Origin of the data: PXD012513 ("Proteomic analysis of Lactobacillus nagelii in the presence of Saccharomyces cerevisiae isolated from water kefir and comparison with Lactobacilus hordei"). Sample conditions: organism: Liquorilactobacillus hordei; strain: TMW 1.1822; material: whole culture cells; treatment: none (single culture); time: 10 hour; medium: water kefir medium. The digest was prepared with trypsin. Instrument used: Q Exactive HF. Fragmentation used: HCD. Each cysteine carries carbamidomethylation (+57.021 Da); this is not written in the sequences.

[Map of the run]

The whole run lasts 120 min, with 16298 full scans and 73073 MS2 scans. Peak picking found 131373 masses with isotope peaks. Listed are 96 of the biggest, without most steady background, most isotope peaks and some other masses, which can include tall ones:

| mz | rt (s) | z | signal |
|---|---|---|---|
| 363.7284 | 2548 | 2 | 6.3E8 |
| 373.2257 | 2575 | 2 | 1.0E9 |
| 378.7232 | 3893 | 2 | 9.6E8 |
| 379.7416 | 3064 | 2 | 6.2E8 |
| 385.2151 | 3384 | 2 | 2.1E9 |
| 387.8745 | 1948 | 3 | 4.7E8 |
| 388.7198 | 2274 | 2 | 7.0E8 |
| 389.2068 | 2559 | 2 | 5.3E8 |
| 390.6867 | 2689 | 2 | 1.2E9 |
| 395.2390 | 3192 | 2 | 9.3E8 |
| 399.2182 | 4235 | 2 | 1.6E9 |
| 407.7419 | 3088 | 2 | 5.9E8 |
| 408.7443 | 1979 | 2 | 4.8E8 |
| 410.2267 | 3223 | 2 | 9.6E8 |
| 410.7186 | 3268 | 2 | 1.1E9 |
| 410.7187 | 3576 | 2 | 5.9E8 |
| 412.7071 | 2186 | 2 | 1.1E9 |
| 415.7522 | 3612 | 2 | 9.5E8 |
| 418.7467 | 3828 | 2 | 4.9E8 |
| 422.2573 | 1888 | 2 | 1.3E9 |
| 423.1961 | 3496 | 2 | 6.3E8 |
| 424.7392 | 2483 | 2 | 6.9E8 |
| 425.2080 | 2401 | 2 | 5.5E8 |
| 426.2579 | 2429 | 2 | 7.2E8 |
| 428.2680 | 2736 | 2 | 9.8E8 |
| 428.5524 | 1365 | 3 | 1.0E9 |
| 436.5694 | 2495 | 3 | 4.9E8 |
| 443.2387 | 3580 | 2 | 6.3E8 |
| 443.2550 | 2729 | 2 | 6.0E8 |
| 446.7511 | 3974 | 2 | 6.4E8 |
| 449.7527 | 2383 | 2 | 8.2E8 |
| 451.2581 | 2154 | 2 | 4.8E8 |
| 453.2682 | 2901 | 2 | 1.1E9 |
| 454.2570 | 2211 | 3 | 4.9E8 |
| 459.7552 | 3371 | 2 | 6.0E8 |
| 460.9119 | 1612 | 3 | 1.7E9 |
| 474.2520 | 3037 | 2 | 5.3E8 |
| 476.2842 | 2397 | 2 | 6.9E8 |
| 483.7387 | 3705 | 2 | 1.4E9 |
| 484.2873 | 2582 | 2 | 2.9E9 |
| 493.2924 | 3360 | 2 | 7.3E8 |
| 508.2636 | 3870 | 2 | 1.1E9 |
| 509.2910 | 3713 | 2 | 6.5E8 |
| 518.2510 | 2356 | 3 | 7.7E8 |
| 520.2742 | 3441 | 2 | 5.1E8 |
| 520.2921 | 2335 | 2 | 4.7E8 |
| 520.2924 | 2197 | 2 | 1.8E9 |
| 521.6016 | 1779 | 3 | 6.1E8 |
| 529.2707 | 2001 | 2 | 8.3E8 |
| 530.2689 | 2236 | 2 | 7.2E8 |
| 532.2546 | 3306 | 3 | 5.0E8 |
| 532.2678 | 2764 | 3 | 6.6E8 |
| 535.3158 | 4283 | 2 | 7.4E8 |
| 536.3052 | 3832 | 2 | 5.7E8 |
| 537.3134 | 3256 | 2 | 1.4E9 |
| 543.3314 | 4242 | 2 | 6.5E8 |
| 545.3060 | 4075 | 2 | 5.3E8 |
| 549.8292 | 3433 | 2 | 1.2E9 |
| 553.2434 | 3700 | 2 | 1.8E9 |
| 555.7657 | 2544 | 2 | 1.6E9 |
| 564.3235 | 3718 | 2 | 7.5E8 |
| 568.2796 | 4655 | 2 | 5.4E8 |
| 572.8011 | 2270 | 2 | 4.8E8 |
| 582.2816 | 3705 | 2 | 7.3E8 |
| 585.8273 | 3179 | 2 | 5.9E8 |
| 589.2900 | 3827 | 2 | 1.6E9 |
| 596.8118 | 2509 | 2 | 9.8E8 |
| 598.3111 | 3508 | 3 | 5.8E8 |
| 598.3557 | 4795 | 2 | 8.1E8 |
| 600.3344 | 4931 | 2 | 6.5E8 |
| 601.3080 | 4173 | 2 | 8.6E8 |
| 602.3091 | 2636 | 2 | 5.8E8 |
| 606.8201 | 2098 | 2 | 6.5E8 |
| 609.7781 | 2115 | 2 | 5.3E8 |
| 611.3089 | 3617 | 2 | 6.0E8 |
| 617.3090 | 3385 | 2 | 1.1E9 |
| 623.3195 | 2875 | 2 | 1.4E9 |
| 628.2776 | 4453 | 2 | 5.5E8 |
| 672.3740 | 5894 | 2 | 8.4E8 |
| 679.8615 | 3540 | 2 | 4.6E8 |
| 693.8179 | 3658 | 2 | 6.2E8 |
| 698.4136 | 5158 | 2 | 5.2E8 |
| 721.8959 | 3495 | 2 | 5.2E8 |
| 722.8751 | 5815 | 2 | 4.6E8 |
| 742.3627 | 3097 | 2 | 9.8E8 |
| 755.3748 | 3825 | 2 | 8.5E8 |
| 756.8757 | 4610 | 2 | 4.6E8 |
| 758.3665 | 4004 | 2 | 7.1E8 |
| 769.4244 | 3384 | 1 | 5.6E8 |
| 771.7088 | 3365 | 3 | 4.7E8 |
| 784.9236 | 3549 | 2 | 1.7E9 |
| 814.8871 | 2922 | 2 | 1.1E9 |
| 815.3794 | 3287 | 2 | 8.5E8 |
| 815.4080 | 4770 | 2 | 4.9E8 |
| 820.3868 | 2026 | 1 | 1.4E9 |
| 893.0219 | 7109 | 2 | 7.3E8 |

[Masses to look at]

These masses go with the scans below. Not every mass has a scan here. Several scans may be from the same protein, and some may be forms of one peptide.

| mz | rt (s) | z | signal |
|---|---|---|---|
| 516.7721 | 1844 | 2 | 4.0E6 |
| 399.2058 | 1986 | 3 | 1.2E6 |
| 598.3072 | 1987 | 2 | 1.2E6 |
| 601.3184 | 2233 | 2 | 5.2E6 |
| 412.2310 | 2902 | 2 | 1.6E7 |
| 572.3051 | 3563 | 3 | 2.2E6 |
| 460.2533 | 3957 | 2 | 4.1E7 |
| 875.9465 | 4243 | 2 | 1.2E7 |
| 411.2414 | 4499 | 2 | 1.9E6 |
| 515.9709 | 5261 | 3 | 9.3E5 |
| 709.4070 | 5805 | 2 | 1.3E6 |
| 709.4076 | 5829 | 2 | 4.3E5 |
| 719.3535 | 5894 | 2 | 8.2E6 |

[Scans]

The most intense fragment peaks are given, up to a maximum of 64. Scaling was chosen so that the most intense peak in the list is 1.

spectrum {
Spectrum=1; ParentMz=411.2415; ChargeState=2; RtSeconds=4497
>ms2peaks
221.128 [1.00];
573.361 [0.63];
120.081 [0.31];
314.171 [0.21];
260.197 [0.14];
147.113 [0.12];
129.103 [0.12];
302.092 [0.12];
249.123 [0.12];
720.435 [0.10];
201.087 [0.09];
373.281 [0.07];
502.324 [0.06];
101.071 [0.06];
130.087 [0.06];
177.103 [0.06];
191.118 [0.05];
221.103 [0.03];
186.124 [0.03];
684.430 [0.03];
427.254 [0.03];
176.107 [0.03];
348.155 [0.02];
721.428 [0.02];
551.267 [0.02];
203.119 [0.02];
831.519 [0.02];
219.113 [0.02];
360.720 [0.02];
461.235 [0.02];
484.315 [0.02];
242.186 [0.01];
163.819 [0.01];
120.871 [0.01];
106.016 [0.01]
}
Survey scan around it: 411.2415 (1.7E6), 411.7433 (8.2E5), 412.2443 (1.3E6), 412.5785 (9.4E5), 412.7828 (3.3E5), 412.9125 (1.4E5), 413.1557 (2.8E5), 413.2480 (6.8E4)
Interpreted peaks: [(147.113, "y1"), (260.197, "y2"), (373.281, "y3"), (502.324, "y4"), (573.361, "y5"), (720.435, "y6"), (360.720, "y6 2+"), (249.123, "b2"), (129.103, "y1-H2O"), (130.087, "y1-NH3"), (242.186, "y2-H2O"), (484.315, "y4-H2O"), (221.128, "a2"), (191.118, "internal-FA-CO"), (201.087, "internal-AE"), (219.113, "internal-FA"), (314.171, "internal-AEL"), (348.155, "internal-FAE"), (427.254, "internal-AELL"), (120.081, "imm. F")]
Hits:
1. TFAELLK, 99%
Protein: DNA polymerase III PolC-type (polC, A0A3S6QW05, Liquorilactobacillus nagelii)

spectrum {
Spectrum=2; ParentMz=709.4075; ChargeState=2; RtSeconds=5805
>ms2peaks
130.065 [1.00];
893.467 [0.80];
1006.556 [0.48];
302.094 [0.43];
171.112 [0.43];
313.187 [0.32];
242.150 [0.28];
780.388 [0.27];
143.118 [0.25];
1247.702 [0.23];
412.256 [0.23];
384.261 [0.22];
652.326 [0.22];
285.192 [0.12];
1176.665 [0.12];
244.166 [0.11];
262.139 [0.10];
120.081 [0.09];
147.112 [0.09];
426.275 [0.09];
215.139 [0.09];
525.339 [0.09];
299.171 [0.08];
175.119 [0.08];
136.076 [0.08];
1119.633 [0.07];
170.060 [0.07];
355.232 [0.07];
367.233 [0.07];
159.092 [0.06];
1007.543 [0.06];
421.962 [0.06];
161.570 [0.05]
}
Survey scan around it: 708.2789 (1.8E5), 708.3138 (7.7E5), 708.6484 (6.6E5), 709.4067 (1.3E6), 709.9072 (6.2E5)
Interpreted peaks: [(147.112, "y1"), (262.139, "y2"), (652.326, "y5"), (780.388, "y6"), (893.467, "y7"), (1006.556, "y8"), (1119.633, "y9"), (1176.665, "y10"), (1247.702, "y11"), (171.112, "b2"), (242.150, "b3"), (299.171, "b4"), (412.256, "b5"), (525.339, "b6"), (143.118, "a2"), (384.261, "a5"), (313.187, "internal-AAGL"), (355.232, "internal-ILQ"), (136.076, "imm. Y")]
Hits:
1. VAAGLILQNYLDK, 99%
Protein: Putative pre-16S rRNA nuclease (BSQ49_03705, A0A3S6QSV7, Liquorilactobacillus hordei)

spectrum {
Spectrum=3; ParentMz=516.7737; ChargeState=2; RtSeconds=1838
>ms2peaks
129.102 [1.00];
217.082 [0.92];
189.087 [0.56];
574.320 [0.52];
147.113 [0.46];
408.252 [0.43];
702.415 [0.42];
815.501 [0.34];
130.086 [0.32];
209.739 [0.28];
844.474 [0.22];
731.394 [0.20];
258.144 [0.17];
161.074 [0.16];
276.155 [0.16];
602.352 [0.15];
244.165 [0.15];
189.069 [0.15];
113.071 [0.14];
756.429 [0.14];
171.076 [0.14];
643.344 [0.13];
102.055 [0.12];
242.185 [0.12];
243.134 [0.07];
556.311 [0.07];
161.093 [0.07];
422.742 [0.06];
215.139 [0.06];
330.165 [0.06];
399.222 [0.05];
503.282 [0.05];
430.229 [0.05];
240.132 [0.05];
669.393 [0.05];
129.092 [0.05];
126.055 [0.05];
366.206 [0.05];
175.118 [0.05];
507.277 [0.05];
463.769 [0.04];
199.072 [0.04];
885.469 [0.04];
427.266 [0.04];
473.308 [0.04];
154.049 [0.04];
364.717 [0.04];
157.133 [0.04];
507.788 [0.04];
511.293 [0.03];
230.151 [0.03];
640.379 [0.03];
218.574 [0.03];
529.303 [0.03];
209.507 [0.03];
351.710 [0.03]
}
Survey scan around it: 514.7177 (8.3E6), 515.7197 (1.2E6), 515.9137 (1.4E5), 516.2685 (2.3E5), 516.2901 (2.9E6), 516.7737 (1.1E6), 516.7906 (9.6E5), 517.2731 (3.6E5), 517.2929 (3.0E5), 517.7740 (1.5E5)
Interpreted peaks: [(147.113, "y1"), (244.165, "y2"), (473.308, "y4"), (602.352, "y5"), (731.394, "y6"), (844.474, "y7"), (422.742, "y7 2+"), (189.069, "b2"), (129.102, "y1-H2O"), (130.086, "y1-NH3"), (161.074, "a2"), (102.055, "imm. E")]
Hits:
1. GMLEETKPK, 99%
Protein: DNA polymerase III PolC-type (polC, A0A3S6QW05, Liquorilactobacillus nagelii)
Probable co-eluting peptide: SELKANLEK [z=2] - b2 217.082, y2 276.155, b3 330.165, y4 503.282, y5 574.320, b6 643.344, y6 702.415, b7 756.429, y7 815.501, b8 885.469

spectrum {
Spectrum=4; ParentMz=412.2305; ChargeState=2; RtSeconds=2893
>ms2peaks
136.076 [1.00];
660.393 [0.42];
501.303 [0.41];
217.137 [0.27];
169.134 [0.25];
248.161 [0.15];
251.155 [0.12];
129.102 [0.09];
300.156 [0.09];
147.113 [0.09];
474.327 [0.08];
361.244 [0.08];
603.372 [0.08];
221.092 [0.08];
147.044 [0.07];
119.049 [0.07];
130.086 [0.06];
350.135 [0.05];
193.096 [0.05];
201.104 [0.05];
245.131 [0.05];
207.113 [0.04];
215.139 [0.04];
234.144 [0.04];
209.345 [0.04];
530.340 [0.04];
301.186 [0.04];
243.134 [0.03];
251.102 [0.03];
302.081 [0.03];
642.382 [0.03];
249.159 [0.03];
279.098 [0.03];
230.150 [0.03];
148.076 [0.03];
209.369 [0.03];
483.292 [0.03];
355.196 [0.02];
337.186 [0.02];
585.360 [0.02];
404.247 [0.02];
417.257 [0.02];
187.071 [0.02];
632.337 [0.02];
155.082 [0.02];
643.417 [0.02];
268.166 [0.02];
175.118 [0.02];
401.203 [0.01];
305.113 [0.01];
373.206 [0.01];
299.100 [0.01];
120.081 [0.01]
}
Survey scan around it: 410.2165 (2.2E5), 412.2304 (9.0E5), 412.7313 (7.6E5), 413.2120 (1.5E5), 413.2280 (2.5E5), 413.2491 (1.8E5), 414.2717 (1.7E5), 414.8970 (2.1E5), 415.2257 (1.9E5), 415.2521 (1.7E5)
Interpreted peaks: [(147.113, "y1"), (248.161, "y2"), (361.244, "y3"), (474.327, "y4"), (603.372, "y5"), (660.393, "y6"), (221.092, "b2"), (350.135, "b3"), (129.102, "y1-H2O"), (130.086, "y1-NH3"), (230.150, "y2-H2O"), (585.360, "y5-H2O"), (642.382, "y6-H2O"), (193.096, "a2"), (187.071, "internal-GE"), (215.139, "internal-LT"), (243.134, "internal-EL"), (300.156, "internal-GEL"), (136.076, "imm. Y")]
Hits:
1. YGELLTK, 99%
Protein: Putative pre-16S rRNA nuclease (BSQ49_03705, A0A3S6QSV7, Liquorilactobacillus hordei)

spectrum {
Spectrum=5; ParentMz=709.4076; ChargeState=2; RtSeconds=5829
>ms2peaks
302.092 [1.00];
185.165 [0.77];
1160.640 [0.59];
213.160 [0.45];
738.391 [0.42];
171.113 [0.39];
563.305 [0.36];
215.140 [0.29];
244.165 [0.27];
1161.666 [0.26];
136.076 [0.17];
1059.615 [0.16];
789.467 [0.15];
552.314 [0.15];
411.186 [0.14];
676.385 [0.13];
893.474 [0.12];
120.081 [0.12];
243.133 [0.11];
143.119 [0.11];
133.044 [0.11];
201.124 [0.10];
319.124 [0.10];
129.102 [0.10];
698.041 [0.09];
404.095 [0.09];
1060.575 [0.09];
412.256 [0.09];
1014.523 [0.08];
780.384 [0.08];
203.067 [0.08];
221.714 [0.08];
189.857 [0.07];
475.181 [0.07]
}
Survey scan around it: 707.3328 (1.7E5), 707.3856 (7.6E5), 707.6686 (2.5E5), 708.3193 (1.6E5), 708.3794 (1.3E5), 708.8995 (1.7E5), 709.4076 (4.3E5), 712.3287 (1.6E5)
The same precursor as scan 2 and at about the same time. The peaks in common include scan 2's b2, b5, y6 and y7.
Interpreted peaks: [(780.384, "y6"), (893.474, "y7"), (171.113, "b2"), (412.256, "b5"), (129.102, "y1-H2O"), (143.119, "a2"), (136.076, "imm. Y")]
Hits:
1. VAAGLILQNYLDK, 90%
Protein: Putative pre-16S rRNA nuclease (BSQ49_03705, A0A3S6QSV7, Liquorilactobacillus hordei)

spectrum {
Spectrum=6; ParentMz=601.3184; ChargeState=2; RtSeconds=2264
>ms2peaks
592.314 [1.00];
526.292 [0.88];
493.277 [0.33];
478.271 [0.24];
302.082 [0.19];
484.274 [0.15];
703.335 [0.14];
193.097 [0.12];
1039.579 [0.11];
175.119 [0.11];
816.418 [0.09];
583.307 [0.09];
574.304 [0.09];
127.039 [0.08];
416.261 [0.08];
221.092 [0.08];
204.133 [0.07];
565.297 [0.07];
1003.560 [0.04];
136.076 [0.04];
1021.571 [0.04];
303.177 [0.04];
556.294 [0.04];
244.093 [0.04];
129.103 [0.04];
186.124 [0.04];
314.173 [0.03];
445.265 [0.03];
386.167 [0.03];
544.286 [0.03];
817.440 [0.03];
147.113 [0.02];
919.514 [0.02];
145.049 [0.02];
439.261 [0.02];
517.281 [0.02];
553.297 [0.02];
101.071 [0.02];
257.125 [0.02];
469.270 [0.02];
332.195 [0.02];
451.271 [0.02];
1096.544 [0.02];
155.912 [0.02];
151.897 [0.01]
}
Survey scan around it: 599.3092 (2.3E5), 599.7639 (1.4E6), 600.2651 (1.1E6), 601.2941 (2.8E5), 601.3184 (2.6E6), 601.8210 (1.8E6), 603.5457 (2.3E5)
Interpreted peaks: [(175.119, "y1"), (445.265, "y3"), (574.304, "y4"), (703.335, "y5"), (816.418, "y6"), (556.294, "y4-H2O"), (592.314, "prec-H2O 2+"), (101.071, "imm. Q")]
Hits:
1. EKQLEERNR, 70%
Protein: EH domain-containing and endocytosis protein 1 (EDE1, P34216, Saccharomyces cerevisiae), if the peptide is right

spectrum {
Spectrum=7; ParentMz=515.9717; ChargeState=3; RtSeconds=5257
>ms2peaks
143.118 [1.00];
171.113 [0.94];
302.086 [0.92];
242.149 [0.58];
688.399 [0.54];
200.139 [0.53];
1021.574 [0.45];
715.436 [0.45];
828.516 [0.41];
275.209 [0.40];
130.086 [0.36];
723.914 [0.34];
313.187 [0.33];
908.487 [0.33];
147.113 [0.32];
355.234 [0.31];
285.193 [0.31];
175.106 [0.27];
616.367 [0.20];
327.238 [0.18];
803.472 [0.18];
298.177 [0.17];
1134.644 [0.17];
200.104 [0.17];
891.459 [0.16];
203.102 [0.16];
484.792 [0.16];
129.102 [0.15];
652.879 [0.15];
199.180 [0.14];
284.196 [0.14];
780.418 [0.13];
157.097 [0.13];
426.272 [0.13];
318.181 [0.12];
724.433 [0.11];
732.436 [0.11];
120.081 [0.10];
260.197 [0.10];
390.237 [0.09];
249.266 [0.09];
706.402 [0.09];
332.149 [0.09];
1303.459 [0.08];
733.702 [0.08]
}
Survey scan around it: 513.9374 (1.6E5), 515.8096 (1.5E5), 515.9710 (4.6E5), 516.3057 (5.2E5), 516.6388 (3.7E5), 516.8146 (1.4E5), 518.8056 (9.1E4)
Compared with scan 5, this peptide measures about 128.09 Da heavier. Shared peaks include that scan's b2. Shifted by that mass: scan 5's y6 to 908.487 (y7 here), y7 to 1021.574 (y8 here).
Interpreted peaks: [(147.113, "y1"), (275.209, "y2"), (390.237, "y3"), (780.418, "y6"), (908.487, "y7"), (1021.574, "y8"), (1134.644, "y9"), (652.879, "y11 2+"), (688.399, "y12 2+"), (723.914, "y13 2+"), (171.113, "b2"), (242.149, "b3"), (129.102, "y1-H2O"), (130.086, "y1-NH3"), (891.459, "y7-NH3"), (143.118, "a2"), (200.104, "internal-AAG"), (284.196, "internal-GLI"), (313.187, "internal-AAGL"), (355.234, "internal-ILQ")]
Hits:
1. VAAGLILQNYLDKK, 99%
Protein: Putative pre-16S rRNA nuclease (BSQ49_03705, A0A3S6QSV7, Liquorilactobacillus hordei)

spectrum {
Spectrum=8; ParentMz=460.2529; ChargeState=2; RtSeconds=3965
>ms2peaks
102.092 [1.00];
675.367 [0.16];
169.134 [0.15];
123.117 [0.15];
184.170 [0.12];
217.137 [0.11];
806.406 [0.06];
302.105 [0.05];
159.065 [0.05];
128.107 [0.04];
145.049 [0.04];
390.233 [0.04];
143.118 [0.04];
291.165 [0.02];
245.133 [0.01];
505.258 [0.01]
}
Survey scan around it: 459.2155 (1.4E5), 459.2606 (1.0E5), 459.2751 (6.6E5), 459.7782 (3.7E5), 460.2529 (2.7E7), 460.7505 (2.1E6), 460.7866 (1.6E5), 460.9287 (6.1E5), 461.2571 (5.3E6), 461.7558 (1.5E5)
Interpreted peaks: [(291.165, "y3"), (390.233, "y4"), (505.258, "y5"), (675.367, "y7"), (806.406, "y8"), (245.133, "b2"), (217.137, "a2")]
Hits:
1. LMGLDVGSK, 90%
Protein: Putative pre-16S rRNA nuclease (BSQ49_03705, A0A3S6QSV7, Liquorilactobacillus hordei)

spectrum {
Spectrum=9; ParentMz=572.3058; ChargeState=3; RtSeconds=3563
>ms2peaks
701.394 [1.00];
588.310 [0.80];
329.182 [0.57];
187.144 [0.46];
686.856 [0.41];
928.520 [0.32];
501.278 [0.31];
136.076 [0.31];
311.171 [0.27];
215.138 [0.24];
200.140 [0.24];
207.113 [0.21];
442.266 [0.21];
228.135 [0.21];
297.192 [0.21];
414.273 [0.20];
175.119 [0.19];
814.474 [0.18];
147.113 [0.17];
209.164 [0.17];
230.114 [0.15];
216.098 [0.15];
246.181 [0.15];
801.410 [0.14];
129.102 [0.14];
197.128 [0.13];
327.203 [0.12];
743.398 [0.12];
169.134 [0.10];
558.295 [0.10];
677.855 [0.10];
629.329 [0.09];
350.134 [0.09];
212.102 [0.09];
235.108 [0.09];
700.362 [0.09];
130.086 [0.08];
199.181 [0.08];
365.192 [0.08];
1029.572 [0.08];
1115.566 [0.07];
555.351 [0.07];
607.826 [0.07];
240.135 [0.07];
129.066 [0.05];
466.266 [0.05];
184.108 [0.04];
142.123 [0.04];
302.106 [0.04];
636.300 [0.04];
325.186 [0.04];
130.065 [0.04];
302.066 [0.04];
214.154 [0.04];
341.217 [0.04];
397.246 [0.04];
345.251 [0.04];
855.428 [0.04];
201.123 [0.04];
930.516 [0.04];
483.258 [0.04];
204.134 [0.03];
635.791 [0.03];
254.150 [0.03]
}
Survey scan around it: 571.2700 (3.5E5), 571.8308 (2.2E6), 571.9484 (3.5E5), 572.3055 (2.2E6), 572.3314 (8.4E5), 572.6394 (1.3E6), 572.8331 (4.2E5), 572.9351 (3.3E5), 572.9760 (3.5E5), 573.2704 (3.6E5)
Interpreted peaks: [(147.113, "y1"), (246.181, "y2"), (466.266, "y4"), (629.329, "y5"), (700.362, "y6"), (801.410, "y7"), (1115.566, "y10"), (558.295, "y10 2+"), (607.826, "y11 2+"), (686.856, "y13 2+"), (743.398, "y14 2+"), (129.066, "b2"), (230.114, "b3"), (129.102, "y1-H2O"), (130.086, "y1-NH3"), (677.855, "y13-H2O 2+"), (212.102, "b3-H2O"), (325.186, "b4-H2O"), (483.258, "b6-H2O"), (136.076, "imm. Y")]
Hits:
1. AGTIGTVADKTAYGYVK, 99%
Protein: DNA polymerase III PolC-type (polC, A0A3S6QW05, Liquorilactobacillus nagelii)
Probable co-eluting peptide: ITNILSPTQR [z=2] - y1 175.119, b2 215.138, b3 329.182, b4 442.266, y4 501.278, b5 555.351, y5 588.310, y6 701.394, y7 814.474, y8 928.520, y9 1029.572

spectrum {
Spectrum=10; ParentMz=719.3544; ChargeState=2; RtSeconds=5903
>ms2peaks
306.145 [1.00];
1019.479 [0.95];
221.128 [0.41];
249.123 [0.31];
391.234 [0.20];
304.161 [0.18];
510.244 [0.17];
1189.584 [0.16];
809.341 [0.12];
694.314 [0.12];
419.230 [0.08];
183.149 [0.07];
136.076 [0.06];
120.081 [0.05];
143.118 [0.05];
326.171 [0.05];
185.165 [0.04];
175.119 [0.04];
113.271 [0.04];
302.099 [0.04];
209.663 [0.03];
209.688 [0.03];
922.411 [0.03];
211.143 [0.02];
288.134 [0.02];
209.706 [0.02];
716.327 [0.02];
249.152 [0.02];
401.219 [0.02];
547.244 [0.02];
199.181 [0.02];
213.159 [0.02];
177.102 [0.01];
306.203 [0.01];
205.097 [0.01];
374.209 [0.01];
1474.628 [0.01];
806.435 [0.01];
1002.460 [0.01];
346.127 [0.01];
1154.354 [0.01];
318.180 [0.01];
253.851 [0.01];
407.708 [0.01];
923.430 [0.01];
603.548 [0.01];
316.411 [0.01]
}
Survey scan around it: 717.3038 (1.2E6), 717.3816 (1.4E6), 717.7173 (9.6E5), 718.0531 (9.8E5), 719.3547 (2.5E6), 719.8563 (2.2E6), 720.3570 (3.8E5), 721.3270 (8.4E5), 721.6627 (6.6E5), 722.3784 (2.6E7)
Interpreted peaks: [(175.119, "y1"), (304.161, "y2"), (547.244, "y4"), (694.314, "y5"), (809.341, "y6"), (1019.479, "y8"), (510.244, "y8 2+"), (1189.584, "y10"), (249.123, "b2"), (306.145, "b3"), (419.230, "b4"), (1002.460, "y8-NH3"), (288.134, "b3-H2O"), (401.219, "b4-H2O"), (221.128, "a2"), (391.234, "a4"), (177.102, "internal-FG-CO"), (183.149, "internal-LP-CO"), (205.097, "internal-FG"), (211.143, "internal-LP"), (318.180, "internal-FGL"), (326.171, "internal-PID"), (716.327, "internal-PIDFQD"), (120.081, "imm. F")]
Hits:
1. TFGLPIDFQDER, 99%
Protein: Putative pre-16S rRNA nuclease (BSQ49_03705, A0A3S6QSV7, Liquorilactobacillus hordei)

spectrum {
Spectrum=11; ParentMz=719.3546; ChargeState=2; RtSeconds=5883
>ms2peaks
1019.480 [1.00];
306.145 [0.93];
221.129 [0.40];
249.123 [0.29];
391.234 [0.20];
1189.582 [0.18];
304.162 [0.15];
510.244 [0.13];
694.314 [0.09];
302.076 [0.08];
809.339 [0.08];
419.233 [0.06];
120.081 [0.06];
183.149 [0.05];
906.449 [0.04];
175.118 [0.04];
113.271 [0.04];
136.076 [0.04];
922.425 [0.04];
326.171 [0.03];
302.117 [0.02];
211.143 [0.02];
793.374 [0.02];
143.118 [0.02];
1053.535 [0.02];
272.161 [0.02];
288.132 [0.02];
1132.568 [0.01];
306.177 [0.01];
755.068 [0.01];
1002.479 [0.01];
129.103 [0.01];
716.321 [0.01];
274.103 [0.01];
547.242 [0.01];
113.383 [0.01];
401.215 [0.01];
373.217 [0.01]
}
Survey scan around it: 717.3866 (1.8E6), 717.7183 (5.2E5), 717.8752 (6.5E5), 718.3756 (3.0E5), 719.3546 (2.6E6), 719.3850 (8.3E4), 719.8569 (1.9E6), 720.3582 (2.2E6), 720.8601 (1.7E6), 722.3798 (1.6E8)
Same precursor as scan 10 and at about the same time. Shared peaks include scan 10's y1, y2, y4, y5, y6, y8, y8 2+ and y10.
Interpreted peaks: [(175.118, "y1"), (304.162, "y2"), (547.242, "y4"), (694.314, "y5"), (809.339, "y6"), (922.425, "y7"), (1019.480, "y8"), (510.244, "y8 2+"), (1132.568, "y9"), (1189.582, "y10"), (249.123, "b2"), (306.145, "b3"), (419.233, "b4"), (288.132, "b3-H2O"), (401.215, "b4-H2O"), (1002.479, "b9-NH3"), (221.129, "a2"), (391.234, "a4"), (183.149, "internal-LP-CO"), (211.143, "internal-LP"), (326.171, "internal-PID"), (716.321, "internal-PIDFQD"), (120.081, "imm. F")]
Hits:
1. TFGLPIDFQDER, 99%
Protein: Putative pre-16S rRNA nuclease (BSQ49_03705, A0A3S6QSV7, Liquorilactobacillus hordei)

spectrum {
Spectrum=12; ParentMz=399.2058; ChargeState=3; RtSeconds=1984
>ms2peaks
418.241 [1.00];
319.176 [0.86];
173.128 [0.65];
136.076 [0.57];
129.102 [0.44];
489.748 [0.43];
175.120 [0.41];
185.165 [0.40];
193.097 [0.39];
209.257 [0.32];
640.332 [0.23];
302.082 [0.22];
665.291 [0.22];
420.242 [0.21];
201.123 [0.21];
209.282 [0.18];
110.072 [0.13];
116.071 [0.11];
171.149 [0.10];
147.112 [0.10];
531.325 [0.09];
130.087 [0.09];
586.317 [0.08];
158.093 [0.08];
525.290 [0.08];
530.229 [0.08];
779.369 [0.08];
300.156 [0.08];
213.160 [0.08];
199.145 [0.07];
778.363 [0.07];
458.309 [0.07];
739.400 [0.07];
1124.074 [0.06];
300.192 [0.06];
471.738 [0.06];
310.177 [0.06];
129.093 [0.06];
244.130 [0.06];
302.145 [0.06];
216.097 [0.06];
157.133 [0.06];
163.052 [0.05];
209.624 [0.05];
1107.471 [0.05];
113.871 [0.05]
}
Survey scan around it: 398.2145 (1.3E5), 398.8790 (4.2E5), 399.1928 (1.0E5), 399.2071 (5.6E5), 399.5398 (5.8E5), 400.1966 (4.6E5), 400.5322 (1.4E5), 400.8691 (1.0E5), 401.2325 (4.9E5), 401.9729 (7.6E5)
Interpreted peaks: [(175.120, "y1"), (319.176, "y3"), (418.241, "y4"), (209.624, "y4 2+"), (531.325, "y5"), (665.291, "b6"), (778.363, "b7"), (158.093, "y1-NH3"), (302.145, "y3-NH3"), (244.130, "internal-VGS"), (136.076, "imm. Y")]
Hits:
1. SNKDGYLVGSR, 90%
Protein: DNA polymerase III PolC-type (polC, A0A3S6QW05, Liquorilactobacillus nagelii)

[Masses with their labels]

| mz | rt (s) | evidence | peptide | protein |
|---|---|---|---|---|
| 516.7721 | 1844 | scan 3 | GMLEETKPK | polC |
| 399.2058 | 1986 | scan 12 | SNKDGYLVGSR | polC |
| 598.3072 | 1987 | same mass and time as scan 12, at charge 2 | SNKDGYLVGSR | polC |
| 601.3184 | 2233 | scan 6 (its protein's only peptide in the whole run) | EKQLEERNR (uncertain) | EDE1, if the peptide is right (rests on one peptide) |
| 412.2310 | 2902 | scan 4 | YGELLTK | Putative pre-16S rRNA nuclease (A0A3S6QSV7) |
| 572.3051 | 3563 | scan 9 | AGTIGTVADKTAYGYVK | polC |
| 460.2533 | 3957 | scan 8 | LMGLDVGSK | Putative pre-16S rRNA nuclease (A0A3S6QSV7) |
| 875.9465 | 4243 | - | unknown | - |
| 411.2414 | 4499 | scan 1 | TFAELLK | polC |
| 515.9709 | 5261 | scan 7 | VAAGLILQNYLDKK | Putative pre-16S rRNA nuclease (A0A3S6QSV7) |
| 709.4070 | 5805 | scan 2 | VAAGLILQNYLDK | Putative pre-16S rRNA nuclease (A0A3S6QSV7) |
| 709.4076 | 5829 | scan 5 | VAAGLILQNYLDK | Putative pre-16S rRNA nuclease (A0A3S6QSV7) |
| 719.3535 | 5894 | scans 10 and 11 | TFGLPIDFQDER | Putative pre-16S rRNA nuclease (A0A3S6QSV7) |

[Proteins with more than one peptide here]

- Scans 1, 3, 9 and 12: 4 peptides of DNA polymerase III PolC-type (polC, A0A3S6QW05, Liquorilactobacillus nagelii). These scans cover residues 883-893, 1002-1018 and 1165-1180 of its 1448 residues.
- Scans 2, 4, 5, 7, 8, 10 and 11: 5 peptides of Putative pre-16S rRNA nuclease (BSQ49_03705, A0A3S6QSV7, Liquorilactobacillus hordei). These scans cover residues 4-12, 80-98 and 126-139 of its 145 residues.